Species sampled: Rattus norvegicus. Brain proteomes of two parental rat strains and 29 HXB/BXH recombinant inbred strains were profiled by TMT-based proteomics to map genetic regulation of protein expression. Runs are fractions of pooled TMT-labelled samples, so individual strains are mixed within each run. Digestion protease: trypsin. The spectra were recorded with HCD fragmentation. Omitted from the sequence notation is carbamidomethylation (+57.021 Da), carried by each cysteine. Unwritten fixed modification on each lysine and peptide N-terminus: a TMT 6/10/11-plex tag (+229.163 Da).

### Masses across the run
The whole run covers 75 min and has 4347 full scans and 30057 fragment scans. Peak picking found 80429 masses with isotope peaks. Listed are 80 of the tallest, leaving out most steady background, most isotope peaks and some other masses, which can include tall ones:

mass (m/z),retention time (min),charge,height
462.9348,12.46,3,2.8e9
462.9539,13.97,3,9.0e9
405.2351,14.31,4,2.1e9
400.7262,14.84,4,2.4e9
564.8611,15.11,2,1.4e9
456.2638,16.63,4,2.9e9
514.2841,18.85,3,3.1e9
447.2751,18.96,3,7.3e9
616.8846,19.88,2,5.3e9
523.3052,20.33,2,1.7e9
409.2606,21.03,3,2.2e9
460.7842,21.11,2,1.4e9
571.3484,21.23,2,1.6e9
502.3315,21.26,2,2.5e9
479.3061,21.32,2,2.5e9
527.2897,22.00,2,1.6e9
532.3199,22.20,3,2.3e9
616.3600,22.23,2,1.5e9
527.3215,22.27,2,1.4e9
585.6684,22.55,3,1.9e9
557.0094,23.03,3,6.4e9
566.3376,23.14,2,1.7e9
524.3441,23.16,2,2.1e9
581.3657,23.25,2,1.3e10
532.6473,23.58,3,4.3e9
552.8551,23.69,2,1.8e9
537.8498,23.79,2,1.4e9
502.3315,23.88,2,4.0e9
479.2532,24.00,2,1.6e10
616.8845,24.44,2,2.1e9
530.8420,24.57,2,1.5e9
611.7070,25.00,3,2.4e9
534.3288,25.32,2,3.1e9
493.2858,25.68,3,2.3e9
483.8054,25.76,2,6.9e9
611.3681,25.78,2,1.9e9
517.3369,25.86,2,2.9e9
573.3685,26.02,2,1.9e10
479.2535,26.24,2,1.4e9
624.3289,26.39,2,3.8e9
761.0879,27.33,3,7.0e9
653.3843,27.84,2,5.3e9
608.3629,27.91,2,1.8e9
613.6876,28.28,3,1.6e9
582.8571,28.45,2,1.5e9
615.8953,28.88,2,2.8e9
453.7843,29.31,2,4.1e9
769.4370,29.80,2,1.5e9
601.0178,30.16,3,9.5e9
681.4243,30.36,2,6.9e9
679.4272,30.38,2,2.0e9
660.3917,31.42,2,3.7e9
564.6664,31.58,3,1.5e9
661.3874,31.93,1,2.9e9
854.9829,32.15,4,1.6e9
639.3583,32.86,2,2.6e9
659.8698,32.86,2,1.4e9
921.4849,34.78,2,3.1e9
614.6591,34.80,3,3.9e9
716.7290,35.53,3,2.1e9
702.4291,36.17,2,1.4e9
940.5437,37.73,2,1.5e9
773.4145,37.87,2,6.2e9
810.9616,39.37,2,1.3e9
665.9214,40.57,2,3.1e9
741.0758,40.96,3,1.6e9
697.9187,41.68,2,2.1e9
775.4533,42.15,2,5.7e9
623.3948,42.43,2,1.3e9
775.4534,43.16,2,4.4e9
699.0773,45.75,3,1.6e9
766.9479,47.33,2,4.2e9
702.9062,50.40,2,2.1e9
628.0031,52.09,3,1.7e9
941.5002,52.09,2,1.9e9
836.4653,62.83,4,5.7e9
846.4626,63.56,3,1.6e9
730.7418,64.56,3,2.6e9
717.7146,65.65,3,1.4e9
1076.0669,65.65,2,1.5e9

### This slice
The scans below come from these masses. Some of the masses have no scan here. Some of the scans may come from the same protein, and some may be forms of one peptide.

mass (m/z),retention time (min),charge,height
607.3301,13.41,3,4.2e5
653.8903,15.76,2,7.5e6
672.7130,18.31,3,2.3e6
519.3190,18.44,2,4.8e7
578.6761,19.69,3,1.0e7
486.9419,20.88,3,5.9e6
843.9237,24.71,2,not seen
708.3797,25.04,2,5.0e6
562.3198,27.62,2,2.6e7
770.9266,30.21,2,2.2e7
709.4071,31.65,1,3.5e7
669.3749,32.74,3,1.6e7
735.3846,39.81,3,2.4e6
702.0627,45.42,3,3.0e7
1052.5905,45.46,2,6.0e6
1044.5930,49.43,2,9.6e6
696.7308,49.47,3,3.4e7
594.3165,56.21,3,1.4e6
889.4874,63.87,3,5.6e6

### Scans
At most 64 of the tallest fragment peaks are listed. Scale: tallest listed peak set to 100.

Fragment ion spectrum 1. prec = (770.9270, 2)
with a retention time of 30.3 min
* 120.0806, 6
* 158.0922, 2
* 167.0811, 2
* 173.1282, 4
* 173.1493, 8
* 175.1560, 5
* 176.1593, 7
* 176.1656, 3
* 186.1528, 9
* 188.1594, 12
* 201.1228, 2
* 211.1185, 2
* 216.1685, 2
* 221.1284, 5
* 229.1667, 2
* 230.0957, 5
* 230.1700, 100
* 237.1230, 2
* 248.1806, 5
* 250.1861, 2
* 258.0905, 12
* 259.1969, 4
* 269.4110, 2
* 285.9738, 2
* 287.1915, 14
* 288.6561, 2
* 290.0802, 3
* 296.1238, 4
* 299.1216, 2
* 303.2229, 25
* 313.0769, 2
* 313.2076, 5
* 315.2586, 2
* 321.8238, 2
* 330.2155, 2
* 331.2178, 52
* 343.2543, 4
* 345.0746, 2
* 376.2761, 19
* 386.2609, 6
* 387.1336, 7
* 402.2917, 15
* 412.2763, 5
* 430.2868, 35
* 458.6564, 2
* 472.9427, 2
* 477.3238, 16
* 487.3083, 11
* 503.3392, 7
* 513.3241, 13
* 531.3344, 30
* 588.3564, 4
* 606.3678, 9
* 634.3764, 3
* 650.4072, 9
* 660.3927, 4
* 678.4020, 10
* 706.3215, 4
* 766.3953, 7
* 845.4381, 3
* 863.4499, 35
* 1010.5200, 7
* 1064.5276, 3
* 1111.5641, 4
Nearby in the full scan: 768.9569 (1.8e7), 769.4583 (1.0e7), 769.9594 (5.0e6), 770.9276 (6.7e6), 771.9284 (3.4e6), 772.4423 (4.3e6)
What it could be: {"TVTFPCETK": "very high"}
Protein: Roundabout guidance receptor 2 (Robo2, A0ABK0KW91)
Annotated peaks: y1 = 376.2761; y2 = 477.3238; y3 = 606.3678; y4 = 766.3953; y5 = 863.4499; y6 = 1010.5200; y7 = 1111.5641; b1 = 331.2178; b2 = 430.2868; b3 = 531.3344; b4 = 678.4020; b7 = 1064.5276; y3-H2O = 588.3564; y5-H2O = 845.4381; b2-H2O = 412.2763; b3-H2O = 513.3241; b4-H2O = 660.3927; a1 = 303.2229; a2 = 402.2917; a3 = 503.3392; a4 = 650.4072; int. VT-CO = 173.1282; int. VT = 201.1228; int. PC-CO = 230.0957; int. PC = 258.0905; int. CE = 290.0802; int. PCE = 387.1336; immonium F = 120.0806; cleaved tag = 230.1700

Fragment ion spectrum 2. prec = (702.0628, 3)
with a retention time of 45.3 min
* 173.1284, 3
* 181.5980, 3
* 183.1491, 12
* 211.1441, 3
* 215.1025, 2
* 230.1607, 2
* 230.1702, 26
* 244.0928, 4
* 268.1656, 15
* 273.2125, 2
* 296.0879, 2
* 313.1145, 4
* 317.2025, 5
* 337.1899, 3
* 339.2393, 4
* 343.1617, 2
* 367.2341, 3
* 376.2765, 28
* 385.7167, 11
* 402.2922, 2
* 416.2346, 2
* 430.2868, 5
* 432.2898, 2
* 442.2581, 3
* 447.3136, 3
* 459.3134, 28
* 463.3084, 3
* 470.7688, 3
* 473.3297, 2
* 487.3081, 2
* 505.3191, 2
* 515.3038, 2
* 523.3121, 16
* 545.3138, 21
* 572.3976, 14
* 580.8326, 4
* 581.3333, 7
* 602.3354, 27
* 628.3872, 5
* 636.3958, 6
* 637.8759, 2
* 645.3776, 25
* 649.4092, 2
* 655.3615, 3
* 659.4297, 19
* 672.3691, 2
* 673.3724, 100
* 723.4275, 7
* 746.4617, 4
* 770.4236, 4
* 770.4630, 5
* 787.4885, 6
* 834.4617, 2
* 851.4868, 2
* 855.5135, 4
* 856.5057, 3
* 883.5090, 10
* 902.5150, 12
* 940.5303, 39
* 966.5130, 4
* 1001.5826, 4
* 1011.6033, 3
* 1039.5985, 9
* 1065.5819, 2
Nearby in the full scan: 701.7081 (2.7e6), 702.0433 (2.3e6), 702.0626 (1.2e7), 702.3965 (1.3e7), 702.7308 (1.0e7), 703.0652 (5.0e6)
What it could be: {"SLDGAPIGVVDQSLM(ox)K": "very high"}
Protein: Erythrocyte membrane protein band 4.1-like 2 (Epb41l2, A0A0G2K162)
Annotated peaks: y1 = 376.2765; y2 = 523.3121; y3 = 636.3958; y4 = 723.4275; y5 = 851.4868; y6 = 966.5130; y7 = 1065.5819; b1 = 317.2025; b2 = 430.2868; b3 = 545.3138; b4 = 602.3354; b5 = 673.3724; b6 = 770.4236; b7 = 883.5090; b8 = 940.5303; b9 = 1039.5985; y2-CH4SO = 459.3134; y3-CH4SO = 572.3976; y4-CH4SO = 659.4297; y5-CH4SO = 787.4885; y5-NH3 = 834.4617; y6-CH4SO = 902.5150; y7-CH4SO = 1001.5826; b5-H2O = 655.3615; a2 = 402.2922; a5 = 645.3776; a7 = 855.5135; a9 = 1011.6033; int. PI-CO = 183.1491; int. PI = 211.1441; int. VD = 215.1025; int. DQ = 244.0928; int. PIG = 268.1656; int. VDQ = 343.1617; int. PIGV = 367.2341; int. PIGVVD = 581.3333; cleaved tag = 230.1702

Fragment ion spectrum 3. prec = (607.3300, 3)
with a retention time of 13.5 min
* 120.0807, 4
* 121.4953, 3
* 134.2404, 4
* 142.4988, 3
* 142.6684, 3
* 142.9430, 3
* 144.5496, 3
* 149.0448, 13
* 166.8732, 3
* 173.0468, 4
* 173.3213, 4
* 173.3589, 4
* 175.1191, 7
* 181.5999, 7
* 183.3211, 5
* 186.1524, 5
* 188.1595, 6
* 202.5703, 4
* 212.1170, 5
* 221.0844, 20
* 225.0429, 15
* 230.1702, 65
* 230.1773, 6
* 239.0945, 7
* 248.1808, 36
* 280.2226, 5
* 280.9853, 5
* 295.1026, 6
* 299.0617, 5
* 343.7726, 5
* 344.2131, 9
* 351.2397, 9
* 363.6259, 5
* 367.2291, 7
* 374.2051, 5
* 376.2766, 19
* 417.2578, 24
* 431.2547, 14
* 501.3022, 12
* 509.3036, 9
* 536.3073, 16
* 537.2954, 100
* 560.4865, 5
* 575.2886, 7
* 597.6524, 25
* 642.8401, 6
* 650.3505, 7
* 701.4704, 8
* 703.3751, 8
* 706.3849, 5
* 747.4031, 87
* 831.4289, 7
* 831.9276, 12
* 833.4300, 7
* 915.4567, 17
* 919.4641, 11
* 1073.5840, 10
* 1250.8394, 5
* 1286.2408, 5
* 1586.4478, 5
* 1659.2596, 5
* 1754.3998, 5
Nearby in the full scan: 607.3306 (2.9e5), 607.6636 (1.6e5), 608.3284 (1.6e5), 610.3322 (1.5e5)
What it could be: {"NKCPDPNCK": "very high"}
Protein: RBR-type E3 ubiquitin transferase (Rnf31, E9PU29)
Annotated peaks: y1 = 376.2766; y2 = 536.3073; y3 = 650.3505; y4 = 747.4031; y4++ = 374.2051; b1 = 344.2131; b2 = 701.4704; b2++ = 351.2397; b3++ = 431.2547; b5 = 1073.5840; b5++ = 537.2954; b7++ = 642.8401; cleaved tag = 230.1702

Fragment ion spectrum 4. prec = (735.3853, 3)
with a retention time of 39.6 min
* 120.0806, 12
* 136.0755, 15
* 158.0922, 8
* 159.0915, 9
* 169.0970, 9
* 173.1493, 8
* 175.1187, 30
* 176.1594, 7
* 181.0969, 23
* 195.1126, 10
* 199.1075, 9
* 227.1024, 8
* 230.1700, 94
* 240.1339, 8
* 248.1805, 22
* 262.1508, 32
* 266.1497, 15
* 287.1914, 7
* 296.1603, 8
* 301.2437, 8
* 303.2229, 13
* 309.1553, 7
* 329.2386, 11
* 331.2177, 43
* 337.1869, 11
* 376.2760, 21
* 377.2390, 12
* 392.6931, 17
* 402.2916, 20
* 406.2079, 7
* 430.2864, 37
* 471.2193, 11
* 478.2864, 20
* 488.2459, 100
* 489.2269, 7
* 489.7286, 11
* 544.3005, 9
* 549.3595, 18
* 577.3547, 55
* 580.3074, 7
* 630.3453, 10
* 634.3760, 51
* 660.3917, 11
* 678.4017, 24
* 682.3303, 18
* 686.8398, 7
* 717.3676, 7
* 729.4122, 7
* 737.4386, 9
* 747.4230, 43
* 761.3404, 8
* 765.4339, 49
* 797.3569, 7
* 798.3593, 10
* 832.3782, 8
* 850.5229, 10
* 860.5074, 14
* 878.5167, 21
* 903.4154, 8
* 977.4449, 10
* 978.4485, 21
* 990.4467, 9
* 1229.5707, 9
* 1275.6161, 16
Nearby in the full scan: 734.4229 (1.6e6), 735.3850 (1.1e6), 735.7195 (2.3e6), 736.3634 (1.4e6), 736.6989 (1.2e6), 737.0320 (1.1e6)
What it could be: {"FTVTSLPPAASAASADPESR": "very high"}
Protein: Solute carrier family 12 member 5 (Slc12a5, Q63633)
Annotated peaks: y1 = 175.1187; y2 = 262.1508; y4 = 488.2459; y7 = 761.3404; y8 = 832.3782; y9 = 903.4154; y10 = 990.4467; y13 = 1229.5707; b1 = 377.2390; b2 = 478.2864; b3 = 577.3547; b4 = 678.4017; b5 = 765.4339; b6 = 878.5167; y1-NH3 = 158.0922; y4-NH3 = 471.2193; b4-H2O = 660.3917; b5-H2O = 747.4230; b6-H2O = 860.5074; a3 = 549.3595; a5 = 737.4386; a6 = 850.5229; int. PA = 169.0970; int. PP = 195.1126; int. PE-CO = 199.1075; int. PE = 227.1024; int. PAA = 240.1339; int. PPA = 266.1497; int. PPAA = 337.1869; immonium F = 120.0806; cleaved tag = 230.1700

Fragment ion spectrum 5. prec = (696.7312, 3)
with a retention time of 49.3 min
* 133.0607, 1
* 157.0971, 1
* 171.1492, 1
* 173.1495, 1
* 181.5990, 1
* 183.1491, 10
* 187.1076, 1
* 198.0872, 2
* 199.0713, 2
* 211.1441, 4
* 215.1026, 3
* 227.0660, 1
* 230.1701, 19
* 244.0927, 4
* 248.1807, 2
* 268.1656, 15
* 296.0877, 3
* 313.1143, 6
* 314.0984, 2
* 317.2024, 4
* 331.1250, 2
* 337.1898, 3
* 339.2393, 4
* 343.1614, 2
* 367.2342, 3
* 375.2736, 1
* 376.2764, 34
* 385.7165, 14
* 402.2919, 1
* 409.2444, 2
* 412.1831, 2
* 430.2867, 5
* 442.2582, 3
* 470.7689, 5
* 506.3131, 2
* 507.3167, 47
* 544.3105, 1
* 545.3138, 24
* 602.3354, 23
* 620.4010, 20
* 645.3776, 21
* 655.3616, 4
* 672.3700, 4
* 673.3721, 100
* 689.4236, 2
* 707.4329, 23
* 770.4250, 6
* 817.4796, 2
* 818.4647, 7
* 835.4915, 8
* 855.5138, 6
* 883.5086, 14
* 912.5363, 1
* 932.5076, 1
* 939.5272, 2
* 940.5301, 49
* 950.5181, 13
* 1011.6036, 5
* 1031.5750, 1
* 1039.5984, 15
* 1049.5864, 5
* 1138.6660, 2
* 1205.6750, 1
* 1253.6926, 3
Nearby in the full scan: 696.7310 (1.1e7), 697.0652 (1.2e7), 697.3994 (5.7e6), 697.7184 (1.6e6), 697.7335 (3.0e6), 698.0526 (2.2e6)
Compared with scan 2, this peptide measures about 15.99 Da lighter. Recurring here: scan 2's b3, b4, b5, b6, b7, b8, b9 and y1. Moved by the same mass: that scan's y2 to 507.3167, y3 to 620.4010, y4 to 707.4329, y5 to 835.4915, y6 to 950.5181.
What it could be: {"SLDGAPIGVVDQSLMK": "very high"}
Protein: Erythrocyte membrane protein band 4.1-like 2 (Epb41l2, A0A0G2K162)
Annotated peaks: y1 = 376.2764; y2 = 507.3167; y3 = 620.4010; y4 = 707.4329; y5 = 835.4915; y6 = 950.5181; y7 = 1049.5864; y9 = 1205.6750; b1 = 317.2024; b2 = 430.2867; b3 = 545.3138; b4 = 602.3354; b5 = 673.3721; b6 = 770.4250; b7 = 883.5086; b8 = 940.5301; b9 = 1039.5984; b10 = 1138.6660; b11 = 1253.6926; y4-H2O = 689.4236; y5-H2O = 817.4796; y5-NH3 = 818.4647; y5-H2O++ = 409.2444; y6-H2O = 932.5076; y7-H2O = 1031.5750; b5-H2O = 655.3616; a2 = 402.2919; a5 = 645.3776; a7 = 855.5138; a8 = 912.5363; a9 = 1011.6036; int. GV = 157.0971; int. PI-CO = 183.1491; int. VD-CO = 187.1076; int. PI = 211.1441; int. VD = 215.1026; int. DQ = 244.0927; int. PIG = 268.1656; int. DQS-H2O = 313.1143; int. DQS = 331.1250; int. VDQ = 343.1614; int. PIGV = 367.2342; cleaved tag = 230.1701

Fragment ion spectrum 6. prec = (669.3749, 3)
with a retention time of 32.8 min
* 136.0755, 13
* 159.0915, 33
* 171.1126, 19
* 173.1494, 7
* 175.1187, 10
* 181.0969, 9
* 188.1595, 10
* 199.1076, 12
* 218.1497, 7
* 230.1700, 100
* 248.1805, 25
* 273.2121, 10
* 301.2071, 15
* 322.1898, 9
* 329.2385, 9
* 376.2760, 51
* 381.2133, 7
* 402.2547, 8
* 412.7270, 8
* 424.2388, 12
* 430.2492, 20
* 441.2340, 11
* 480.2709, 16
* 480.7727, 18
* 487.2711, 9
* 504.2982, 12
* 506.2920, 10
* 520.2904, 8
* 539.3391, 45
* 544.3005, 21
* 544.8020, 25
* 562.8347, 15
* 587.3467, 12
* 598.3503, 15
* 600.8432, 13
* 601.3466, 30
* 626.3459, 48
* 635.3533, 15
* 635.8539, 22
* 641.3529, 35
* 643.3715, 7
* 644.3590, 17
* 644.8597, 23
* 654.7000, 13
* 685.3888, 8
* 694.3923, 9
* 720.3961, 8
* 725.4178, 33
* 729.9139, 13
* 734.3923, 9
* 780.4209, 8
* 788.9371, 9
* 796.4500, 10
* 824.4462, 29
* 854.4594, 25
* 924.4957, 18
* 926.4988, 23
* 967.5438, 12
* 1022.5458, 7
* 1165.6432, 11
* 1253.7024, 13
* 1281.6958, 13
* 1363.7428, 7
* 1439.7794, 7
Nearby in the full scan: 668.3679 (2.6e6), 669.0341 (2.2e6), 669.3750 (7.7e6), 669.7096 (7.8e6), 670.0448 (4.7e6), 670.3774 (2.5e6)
What it could be: {"AEGRPTPTIEWYK": "very high"}
Protein: Roundabout guidance receptor 2 (Robo2, A0ABK0KW91)
Annotated peaks: y1 = 376.2760; y2 = 539.3391; y3 = 725.4178; y4 = 854.4594; y5 = 967.5438; y7 = 1165.6432; y9 = 1363.7428; y11++ = 788.9371; b1 = 301.2071; b2 = 430.2492; b3 = 487.2711; b4 = 643.3715; b4++ = 322.1898; b8++ = 520.2904; b10 = 1281.6958; b10++ = 641.3529; b11++ = 734.3923; y11-NH3++ = 780.4209; b4-NH3 = 626.3459; b6-NH3 = 824.4462; b6-NH3++ = 412.7270; b8-NH3 = 1022.5458; a1 = 273.2121; a2 = 402.2547; a10 = 1253.7024; int. PT-CO = 171.1126; int. PT-H2O = 181.0969; int. PT = 199.1076; int. PTIE = 441.2340; immonium Y = 136.0755; immonium W = 159.0915; cleaved tag = 230.1700

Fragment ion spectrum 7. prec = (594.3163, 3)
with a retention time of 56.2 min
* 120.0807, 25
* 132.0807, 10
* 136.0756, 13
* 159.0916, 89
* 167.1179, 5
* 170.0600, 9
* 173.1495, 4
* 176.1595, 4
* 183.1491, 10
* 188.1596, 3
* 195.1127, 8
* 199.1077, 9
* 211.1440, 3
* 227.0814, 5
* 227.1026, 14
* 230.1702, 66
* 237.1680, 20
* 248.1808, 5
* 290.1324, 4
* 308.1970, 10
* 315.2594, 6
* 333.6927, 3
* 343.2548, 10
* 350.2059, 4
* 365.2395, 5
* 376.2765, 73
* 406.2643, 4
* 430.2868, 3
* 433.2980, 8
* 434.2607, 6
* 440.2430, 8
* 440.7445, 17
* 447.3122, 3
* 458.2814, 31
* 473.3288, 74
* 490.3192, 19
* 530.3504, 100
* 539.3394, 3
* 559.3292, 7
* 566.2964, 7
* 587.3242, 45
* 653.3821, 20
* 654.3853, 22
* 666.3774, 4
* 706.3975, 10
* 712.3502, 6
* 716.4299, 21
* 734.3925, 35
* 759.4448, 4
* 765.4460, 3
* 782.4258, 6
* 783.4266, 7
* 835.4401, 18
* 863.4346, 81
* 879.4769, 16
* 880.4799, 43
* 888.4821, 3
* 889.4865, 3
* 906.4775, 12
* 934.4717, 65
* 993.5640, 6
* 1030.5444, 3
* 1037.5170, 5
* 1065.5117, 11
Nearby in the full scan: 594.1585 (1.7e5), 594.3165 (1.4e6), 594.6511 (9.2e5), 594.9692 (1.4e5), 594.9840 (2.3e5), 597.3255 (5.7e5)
What it could be: {"IDEFEAMWGPK": "very high"}
Protein: Radixin (Rdx, Q5PQK5)
Annotated peaks: y1 = 376.2765; y2 = 473.3288; y2++ = 237.1680; y3 = 530.3504; y4 = 716.4299; b1 = 343.2548; b2 = 458.2814; b3 = 587.3242; b4 = 734.3925; b5 = 863.4346; b6 = 934.4717; b7 = 1065.5117; y4-NH3++ = 350.2059; a1 = 315.2594; a2 = 430.2868; a3 = 559.3292; a4 = 706.3975; a5 = 835.4401; a6 = 906.4775; a7 = 1037.5170; immonium F = 120.0807; immonium W = 159.0916; cleaved tag = 230.1702

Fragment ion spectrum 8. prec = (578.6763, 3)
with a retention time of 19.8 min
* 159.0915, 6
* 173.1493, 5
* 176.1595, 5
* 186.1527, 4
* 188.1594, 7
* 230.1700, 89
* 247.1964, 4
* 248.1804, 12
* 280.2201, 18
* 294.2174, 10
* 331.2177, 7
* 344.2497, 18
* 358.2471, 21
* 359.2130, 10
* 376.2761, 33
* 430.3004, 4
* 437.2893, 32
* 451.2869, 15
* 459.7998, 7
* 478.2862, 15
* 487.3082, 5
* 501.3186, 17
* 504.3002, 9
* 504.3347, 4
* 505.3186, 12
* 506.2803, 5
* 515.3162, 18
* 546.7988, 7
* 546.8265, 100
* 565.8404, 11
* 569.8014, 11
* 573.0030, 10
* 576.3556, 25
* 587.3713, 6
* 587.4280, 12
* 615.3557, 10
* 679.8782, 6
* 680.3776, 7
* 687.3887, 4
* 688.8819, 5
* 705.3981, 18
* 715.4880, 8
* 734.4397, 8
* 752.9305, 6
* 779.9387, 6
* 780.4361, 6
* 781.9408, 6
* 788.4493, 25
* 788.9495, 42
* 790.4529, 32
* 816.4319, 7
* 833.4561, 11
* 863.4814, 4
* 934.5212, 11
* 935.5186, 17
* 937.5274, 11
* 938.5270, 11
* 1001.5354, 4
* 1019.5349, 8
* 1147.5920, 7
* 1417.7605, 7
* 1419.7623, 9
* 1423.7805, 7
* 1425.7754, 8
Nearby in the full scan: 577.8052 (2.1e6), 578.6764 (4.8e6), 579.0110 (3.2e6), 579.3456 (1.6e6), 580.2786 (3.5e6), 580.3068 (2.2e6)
What it could be: {"KQWQEAEK": "very high"}
Protein: Calmodulin regulated spectrin-associated protein family, member 3 (Camsap3, A0A8I6AHT4)
Annotated peaks: y1 = 376.2761; y2 = 505.3186; y3 = 576.3556; y4 = 705.3981; y5 = 833.4561; y6 = 1019.5349; y7 = 1147.5920; b1 = 587.4280; b1++ = 294.2174; b2 = 715.4880; b2++ = 358.2471; b3++ = 451.2869; b4++ = 515.3162; b6++ = 615.3557; b7++ = 679.8782; y2-H2O = 487.3082; y4-H2O = 687.3887; y5-NH3 = 816.4319; parent-NH3+++ = 573.0030; immonium W = 159.0915; cleaved tag = 230.1700; b7++ isotope = 680.3776

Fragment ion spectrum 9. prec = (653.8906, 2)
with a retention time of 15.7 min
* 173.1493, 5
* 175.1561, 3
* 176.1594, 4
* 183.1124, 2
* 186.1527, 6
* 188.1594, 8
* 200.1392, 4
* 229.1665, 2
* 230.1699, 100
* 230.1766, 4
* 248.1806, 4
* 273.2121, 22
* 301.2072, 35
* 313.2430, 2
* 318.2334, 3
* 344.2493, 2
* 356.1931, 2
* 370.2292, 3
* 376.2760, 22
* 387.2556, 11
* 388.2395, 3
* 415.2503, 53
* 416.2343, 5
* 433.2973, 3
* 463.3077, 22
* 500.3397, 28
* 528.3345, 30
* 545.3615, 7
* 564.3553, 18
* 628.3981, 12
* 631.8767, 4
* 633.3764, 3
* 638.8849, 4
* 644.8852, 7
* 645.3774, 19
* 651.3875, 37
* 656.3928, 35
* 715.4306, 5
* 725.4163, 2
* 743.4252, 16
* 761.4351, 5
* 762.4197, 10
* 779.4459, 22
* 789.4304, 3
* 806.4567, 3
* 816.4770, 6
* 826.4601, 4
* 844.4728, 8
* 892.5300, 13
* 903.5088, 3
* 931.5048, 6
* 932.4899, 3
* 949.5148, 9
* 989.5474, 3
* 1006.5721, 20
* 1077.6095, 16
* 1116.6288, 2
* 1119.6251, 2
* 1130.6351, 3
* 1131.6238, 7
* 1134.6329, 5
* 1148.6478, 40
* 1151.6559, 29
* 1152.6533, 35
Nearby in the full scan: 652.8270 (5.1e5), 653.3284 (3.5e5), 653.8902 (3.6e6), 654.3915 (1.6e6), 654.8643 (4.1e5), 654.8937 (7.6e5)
What it could be: {"ANLQSTSK": "very high"}
Protein: DmX-like protein 1 (Dmxl1, D4AA13)
Annotated peaks: y1 = 376.2760; y2 = 463.3077; y3 = 564.3553; y4 = 651.3875; y5 = 779.4459; y6 = 892.5300; y7 = 1006.5721; b1 = 301.2072; b2 = 415.2503; b3 = 528.3345; b4 = 656.3928; b5 = 743.4252; b6 = 844.4728; b7 = 931.5048; y4-H2O = 633.3764; y5-H2O = 761.4351; y5-NH3 = 762.4197; y7-NH3 = 989.5474; b5-H2O = 725.4163; b6-H2O = 826.4601; a1 = 273.2121; a2 = 387.2556; a3 = 500.3397; a4 = 628.3981; a5 = 715.4306; a6 = 816.4770; a7 = 903.5088; parent-H2O++ = 644.8852; parent-NH3++ = 645.3774; int. NLQ = 356.1931; cleaved tag = 230.1699

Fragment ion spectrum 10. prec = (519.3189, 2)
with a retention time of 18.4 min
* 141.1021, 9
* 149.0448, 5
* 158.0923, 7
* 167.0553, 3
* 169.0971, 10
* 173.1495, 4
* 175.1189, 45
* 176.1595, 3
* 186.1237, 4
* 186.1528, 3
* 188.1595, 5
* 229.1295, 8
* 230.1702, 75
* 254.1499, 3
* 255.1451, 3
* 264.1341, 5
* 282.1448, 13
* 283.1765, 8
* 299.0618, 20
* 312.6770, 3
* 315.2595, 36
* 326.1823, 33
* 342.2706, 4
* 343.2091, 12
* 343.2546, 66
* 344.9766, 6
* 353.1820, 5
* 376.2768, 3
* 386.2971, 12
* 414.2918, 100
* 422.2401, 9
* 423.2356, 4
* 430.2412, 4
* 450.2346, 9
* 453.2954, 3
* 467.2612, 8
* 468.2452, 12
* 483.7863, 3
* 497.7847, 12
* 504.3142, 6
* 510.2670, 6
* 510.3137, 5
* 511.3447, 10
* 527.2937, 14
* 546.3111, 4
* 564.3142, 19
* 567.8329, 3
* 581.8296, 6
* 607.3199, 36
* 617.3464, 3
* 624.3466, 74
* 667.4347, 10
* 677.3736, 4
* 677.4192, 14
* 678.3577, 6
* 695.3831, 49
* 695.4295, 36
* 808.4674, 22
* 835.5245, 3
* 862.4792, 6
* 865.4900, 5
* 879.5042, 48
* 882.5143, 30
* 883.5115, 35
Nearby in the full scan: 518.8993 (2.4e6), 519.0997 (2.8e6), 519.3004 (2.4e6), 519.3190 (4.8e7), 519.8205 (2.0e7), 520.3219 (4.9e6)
What it could be: {"LAPPSPAR": "very high"}
Protein: Liprin-alpha-3 (Ppfia3, Q91Z79)
Annotated peaks: y1 = 175.1189; y3 = 343.2091; y4 = 430.2412; y5 = 527.2937; y6 = 624.3466; y6++ = 312.6770; y7 = 695.3831; b1 = 343.2546; b2 = 414.2918; b3 = 511.3447; b5 = 695.4295; y1-NH3 = 158.0923; y2-NH3 = 229.1295; y3-NH3 = 326.1823; y5-NH3 = 510.2670; y5-H2O++ = 255.1451; y6-NH3 = 607.3199; y7-H2O = 677.3736; y7-NH3 = 678.3577; b5-H2O = 677.4192; a1 = 315.2595; a2 = 386.2971; a5 = 667.4347; parent-H2O++ = 510.3137; int. AP-CO = 141.1021; int. AP = 169.0971; int. PPS-H2O = 264.1341; int. PPS = 282.1448; int. APPS = 353.1820; int. PPSPA = 450.2346; cleaved tag = 230.1702

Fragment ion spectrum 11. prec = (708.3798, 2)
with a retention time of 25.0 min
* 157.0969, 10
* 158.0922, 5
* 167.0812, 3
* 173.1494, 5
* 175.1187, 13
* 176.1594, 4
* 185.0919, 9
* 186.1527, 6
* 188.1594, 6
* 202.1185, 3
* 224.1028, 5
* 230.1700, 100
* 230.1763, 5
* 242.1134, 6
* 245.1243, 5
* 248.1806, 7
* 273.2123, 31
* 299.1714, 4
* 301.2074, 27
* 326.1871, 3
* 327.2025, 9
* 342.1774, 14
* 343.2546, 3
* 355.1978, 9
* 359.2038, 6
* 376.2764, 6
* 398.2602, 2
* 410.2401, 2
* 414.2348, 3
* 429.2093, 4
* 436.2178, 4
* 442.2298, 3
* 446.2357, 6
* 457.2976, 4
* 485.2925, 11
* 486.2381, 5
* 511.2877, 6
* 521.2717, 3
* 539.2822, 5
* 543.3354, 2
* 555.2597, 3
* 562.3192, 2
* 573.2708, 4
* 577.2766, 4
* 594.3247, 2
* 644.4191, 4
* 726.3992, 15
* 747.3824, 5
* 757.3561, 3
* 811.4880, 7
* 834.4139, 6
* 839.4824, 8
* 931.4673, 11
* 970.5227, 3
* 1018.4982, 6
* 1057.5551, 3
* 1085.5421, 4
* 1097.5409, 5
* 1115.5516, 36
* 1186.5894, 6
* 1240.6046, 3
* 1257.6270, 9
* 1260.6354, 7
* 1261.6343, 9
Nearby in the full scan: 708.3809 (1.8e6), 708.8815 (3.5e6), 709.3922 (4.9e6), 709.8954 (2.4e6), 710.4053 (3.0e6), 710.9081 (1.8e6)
What it could be: {"APSPSGLMSPSR": "very high"}
Protein: Calmodulin regulated spectrin-associated protein family, member 3 (Camsap3, A0A8I6AHT4)
Annotated peaks: y1 = 175.1187; y3 = 359.2038; y4 = 446.2357; y5 = 577.2766; y7 = 747.3824; y8 = 834.4139; y9 = 931.4673; y10 = 1018.4982; y11 = 1115.5516; b1 = 301.2074; b2 = 398.2602; b3 = 485.2925; b6 = 726.3992; b7 = 839.4824; b8 = 970.5227; b9 = 1057.5551; y1-NH3 = 158.0922; y2-NH3 = 245.1243; y3-NH3 = 342.1774; y4-NH3 = 429.2093; y11-H2O = 1097.5409; a1 = 273.2123; a3 = 457.2976; a7 = 811.4880; int. PS-CO = 157.0969; int. PS-H2O = 167.0812; int. PS = 185.0919; int. PSG-H2O = 224.1028; int. PSG = 242.1134; int. PSGL = 355.1978; int. PSGLM = 486.2381; int. PSPSGL = 539.2822; int. PSGLMS = 573.2708; cleaved tag = 230.1700

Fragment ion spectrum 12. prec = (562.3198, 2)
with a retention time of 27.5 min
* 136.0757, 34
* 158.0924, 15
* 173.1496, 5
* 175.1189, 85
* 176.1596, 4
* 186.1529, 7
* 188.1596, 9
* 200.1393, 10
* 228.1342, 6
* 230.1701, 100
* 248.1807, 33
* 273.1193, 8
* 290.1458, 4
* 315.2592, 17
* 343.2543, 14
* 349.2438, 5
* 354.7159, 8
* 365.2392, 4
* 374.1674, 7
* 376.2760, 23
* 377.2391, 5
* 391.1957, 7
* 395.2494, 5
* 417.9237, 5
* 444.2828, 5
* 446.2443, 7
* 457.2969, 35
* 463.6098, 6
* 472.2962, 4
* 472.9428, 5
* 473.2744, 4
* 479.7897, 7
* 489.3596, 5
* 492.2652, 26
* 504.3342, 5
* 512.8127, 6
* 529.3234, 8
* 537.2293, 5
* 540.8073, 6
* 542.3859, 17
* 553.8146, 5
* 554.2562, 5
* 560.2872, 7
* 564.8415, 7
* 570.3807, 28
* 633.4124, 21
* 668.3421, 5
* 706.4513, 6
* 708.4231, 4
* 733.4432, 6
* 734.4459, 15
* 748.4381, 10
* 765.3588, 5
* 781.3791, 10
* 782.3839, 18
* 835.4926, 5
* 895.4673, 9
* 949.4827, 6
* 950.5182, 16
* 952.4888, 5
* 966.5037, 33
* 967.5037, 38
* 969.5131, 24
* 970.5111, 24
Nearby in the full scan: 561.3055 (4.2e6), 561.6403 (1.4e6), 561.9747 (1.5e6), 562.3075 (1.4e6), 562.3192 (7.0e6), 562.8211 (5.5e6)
What it could be: {"INLYTDR": "very high"}
Protein: RNA-binding protein FUS (Fus, F7FDP3)
Annotated peaks: y1 = 175.1189; y2 = 290.1458; y3 = 391.1957; y4 = 554.2562; y6 = 781.3791; b1 = 343.2543; b2 = 457.2969; b3 = 570.3807; b4 = 733.4432; y1-NH3 = 158.0924; y2-NH3 = 273.1193; y3-NH3 = 374.1674; y4-NH3 = 537.2293; a1 = 315.2592; a3 = 542.3859; immonium Y = 136.0757; cleaved tag = 230.1701

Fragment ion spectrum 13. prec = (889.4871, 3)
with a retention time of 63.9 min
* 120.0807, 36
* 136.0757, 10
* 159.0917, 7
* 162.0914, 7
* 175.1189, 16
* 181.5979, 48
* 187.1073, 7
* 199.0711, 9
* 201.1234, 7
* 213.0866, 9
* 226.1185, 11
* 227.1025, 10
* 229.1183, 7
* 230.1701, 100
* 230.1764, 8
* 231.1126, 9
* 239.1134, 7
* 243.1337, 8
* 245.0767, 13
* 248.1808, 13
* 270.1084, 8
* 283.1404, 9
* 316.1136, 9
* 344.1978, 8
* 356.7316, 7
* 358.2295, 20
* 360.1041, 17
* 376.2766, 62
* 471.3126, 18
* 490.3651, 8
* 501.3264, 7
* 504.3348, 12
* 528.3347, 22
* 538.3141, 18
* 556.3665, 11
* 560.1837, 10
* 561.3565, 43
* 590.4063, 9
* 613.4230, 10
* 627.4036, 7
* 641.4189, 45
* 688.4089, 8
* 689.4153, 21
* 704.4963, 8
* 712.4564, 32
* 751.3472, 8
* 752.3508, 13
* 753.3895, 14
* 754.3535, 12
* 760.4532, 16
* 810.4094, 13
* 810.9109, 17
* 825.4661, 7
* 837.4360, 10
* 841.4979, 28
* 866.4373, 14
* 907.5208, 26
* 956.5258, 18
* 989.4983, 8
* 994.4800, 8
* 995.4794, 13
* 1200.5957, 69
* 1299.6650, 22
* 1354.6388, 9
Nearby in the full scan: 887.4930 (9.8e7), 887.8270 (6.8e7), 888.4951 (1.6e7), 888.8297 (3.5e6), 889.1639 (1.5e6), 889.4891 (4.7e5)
What it could be: {"QLGLAEDEDVLFTVFAQGQK": "very high"}
Protein: Plexin-A1 (Plxna1, A0A8I6AGW9)
Annotated peaks: y1 = 376.2766; y2 = 504.3348; y3 = 561.3565; y4 = 689.4153; y5 = 760.4532; y6 = 907.5208; b1 = 358.2295; b2 = 471.3126; b3 = 528.3347; b4 = 641.4189; b5 = 712.4564; b6 = 841.4979; b7 = 956.5258; b9 = 1200.5957; b10 = 1299.6650; a4 = 613.4230; int. TV = 201.1234; int. ED = 245.0767; int. AED = 316.1136; int. DED = 360.1041; immonium F = 120.0807; cleaved tag = 230.1701

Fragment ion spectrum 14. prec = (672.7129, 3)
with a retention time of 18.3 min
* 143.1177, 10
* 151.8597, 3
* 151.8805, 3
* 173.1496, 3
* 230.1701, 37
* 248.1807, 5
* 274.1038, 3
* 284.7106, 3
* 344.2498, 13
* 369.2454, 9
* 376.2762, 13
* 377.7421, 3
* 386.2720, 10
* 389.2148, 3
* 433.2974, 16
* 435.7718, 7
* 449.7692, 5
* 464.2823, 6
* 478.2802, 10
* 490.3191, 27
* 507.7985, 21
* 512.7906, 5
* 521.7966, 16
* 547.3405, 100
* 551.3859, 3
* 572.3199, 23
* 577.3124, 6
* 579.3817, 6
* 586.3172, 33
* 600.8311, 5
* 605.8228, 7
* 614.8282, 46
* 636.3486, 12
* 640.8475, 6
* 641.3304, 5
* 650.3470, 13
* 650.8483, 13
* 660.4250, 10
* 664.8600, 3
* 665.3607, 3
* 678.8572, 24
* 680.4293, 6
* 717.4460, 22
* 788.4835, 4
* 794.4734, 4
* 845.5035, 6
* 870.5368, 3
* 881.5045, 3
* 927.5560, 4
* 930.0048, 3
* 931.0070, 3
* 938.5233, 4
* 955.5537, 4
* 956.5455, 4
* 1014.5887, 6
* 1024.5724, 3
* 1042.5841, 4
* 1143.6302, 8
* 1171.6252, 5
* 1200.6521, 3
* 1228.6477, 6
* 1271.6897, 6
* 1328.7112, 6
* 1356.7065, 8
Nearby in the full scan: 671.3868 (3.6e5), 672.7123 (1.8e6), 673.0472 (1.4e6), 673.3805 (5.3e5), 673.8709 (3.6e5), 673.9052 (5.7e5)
What it could be: {"RPITGGSGSEGAGLGGGK": "very high"}
Protein: Four and a half LIM domains protein 3 (Fhl3, A0A8I5ZYD8)
Annotated peaks: y1 = 376.2762; y2 = 433.2974; y3 = 490.3191; y4 = 547.3405; y5 = 660.4250; y6 = 717.4460; y7 = 788.4835; y8 = 845.5035; b1 = 386.2720; b5++ = 377.7421; b7++ = 449.7692; b8 = 955.5537; b8++ = 478.2802; b9 = 1042.5841; b9++ = 521.7966; b10 = 1171.6252; b10++ = 586.3172; b11 = 1228.6477; b11++ = 614.8282; b12++ = 650.3470; b13 = 1356.7065; b13++ = 678.8572; y9-H2O = 956.5455; b3-NH3 = 579.3817; b4-NH3 = 680.4293; b6-NH3 = 794.4734; b7-NH3 = 881.5045; b8-NH3 = 938.5233; b9-H2O = 1024.5724; b9-H2O++ = 512.7906; b10-H2O++ = 577.3124; b11-H2O++ = 605.8228; a8 = 927.5560; a9 = 1014.5887; a10 = 1143.6302; a11 = 1200.6521; a13 = 1328.7112; int. GSE = 274.1038; cleaved tag = 230.1701; b12++ isotope = 650.8483

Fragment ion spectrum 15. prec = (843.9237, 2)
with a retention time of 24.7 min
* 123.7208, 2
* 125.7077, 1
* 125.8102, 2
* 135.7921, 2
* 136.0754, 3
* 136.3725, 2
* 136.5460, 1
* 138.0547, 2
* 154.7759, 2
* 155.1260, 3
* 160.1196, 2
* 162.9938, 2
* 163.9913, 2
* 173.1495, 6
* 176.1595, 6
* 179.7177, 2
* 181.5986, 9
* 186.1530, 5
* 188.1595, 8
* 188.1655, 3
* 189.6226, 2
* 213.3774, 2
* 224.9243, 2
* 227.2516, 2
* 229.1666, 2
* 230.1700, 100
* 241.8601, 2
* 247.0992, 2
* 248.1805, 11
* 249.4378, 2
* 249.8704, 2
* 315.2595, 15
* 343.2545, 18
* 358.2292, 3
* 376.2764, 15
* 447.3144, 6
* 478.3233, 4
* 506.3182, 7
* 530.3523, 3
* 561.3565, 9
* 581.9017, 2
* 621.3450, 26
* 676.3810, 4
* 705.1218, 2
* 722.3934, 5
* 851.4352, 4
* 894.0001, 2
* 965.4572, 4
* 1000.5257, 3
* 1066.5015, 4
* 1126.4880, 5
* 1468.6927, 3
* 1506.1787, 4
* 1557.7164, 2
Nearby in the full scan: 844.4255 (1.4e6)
What it could be: {"LYDTECDNAK": "very high"}
Protein: Gamma-aminobutyric acid type B receptor subunit 2 (Gabbr2, O88871)
Annotated peaks: y1 = 376.2764; y2 = 447.3144; y3 = 561.3565; y4 = 676.3810; y6 = 965.4572; y7 = 1066.5015; b1 = 343.2545; b2 = 506.3182; b3 = 621.3450; b4 = 722.3934; b5 = 851.4352; b7 = 1126.4880; a1 = 315.2595; a2 = 478.3233; immonium Y = 136.0754; cleaved tag = 230.1700

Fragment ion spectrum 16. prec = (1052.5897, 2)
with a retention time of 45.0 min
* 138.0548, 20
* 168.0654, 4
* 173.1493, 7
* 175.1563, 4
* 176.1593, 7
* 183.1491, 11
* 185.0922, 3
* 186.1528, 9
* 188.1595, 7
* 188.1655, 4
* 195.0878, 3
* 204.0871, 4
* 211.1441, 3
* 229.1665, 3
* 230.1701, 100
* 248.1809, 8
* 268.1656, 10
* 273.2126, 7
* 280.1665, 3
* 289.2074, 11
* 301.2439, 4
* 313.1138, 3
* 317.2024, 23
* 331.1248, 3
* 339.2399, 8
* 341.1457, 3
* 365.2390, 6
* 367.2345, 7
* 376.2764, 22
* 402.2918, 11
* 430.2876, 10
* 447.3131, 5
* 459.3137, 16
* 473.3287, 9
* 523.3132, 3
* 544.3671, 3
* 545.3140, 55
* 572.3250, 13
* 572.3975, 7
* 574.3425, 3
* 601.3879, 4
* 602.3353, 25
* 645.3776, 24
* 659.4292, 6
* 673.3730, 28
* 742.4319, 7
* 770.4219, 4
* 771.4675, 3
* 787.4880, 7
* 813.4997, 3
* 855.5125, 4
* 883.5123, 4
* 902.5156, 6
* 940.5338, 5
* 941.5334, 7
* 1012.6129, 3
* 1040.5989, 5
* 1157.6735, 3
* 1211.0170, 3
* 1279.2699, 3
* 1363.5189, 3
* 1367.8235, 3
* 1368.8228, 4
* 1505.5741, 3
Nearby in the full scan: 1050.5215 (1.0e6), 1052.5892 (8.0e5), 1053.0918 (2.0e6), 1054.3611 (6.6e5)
Same neutral mass as scan 2, in a different charge state and at about the same time. The peaks in common include that scan's b3, b4, b5, b6, b7, b8, y1 and y2.
What it could be: {"SLDGAPIGVVDQSLM(ox)K": "very high"}
Protein: Erythrocyte membrane protein band 4.1-like 2 (Epb41l2, A0A0G2K162)
Annotated peaks: y1 = 376.2764; y2 = 523.3132; b1 = 317.2024; b2 = 430.2876; b3 = 545.3140; b4 = 602.3353; b5 = 673.3730; b6 = 770.4219; b7 = 883.5123; b8 = 940.5338; y2-CH4SO = 459.3137; y3-CH4SO = 572.3975; y4-CH4SO = 659.4292; y5-CH4SO = 787.4880; y6-CH4SO = 902.5156; y9-CH4SO = 1157.6735; a1 = 289.2074; a2 = 402.2918; a4 = 574.3425; a5 = 645.3776; a6 = 742.4319; a7 = 855.5125; int. PIG = 268.1656; int. DQS-H2O = 313.1138; int. DQS = 331.1248; int. DGAP = 341.1457; int. PIGV = 367.2345; cleaved tag = 230.1701

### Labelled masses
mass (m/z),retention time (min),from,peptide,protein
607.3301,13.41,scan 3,NKCPDPNCK,Rnf31
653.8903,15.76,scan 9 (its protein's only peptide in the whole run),ANLQSTSK,Dmxl1 (rests on one peptide)
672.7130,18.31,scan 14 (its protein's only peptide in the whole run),RPITGGSGSEGAGLGGGK,Fhl3 (rests on one peptide)
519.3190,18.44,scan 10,LAPPSPAR,Ppfia3
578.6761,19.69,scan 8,KQWQEAEK,Camsap3
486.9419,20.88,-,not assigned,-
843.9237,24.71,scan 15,LYDTECDNAK,Gabbr2
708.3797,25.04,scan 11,APSPSGLMSPSR,Camsap3
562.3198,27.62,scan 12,INLYTDR,Fus
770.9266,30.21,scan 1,TVTFPCETK,Robo2
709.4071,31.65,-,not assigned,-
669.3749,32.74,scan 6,AEGRPTPTIEWYK,Robo2
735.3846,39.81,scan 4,FTVTSLPPAASAASADPESR,Slc12a5
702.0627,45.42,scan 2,SLDGAPIGVVDQSLM(ox)K,Epb41l2
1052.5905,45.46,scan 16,SLDGAPIGVVDQSLM(ox)K,Epb41l2
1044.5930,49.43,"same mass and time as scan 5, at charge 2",SLDGAPIGVVDQSLMK,Epb41l2
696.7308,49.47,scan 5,SLDGAPIGVVDQSLMK,Epb41l2
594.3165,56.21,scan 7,IDEFEAMWGPK,Rdx
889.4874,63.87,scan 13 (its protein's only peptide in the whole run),QLGLAEDEDVLFTVFAQGQK,Plxna1 (rests on one peptide)

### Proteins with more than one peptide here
- Scans 1 and 6: 2 peptides of Roundabout guidance receptor 2 (Robo2, A0ABK0KW91). These scans cover residues 54-66 and 334-342 of its 1514 residues.
- Scans 8 and 11: 2 peptides of Calmodulin regulated spectrin-associated protein family, member 3 (Camsap3, A0A8I6AHT4). These scans cover residues 948-955 and 1104-1115 of its 1281 residues.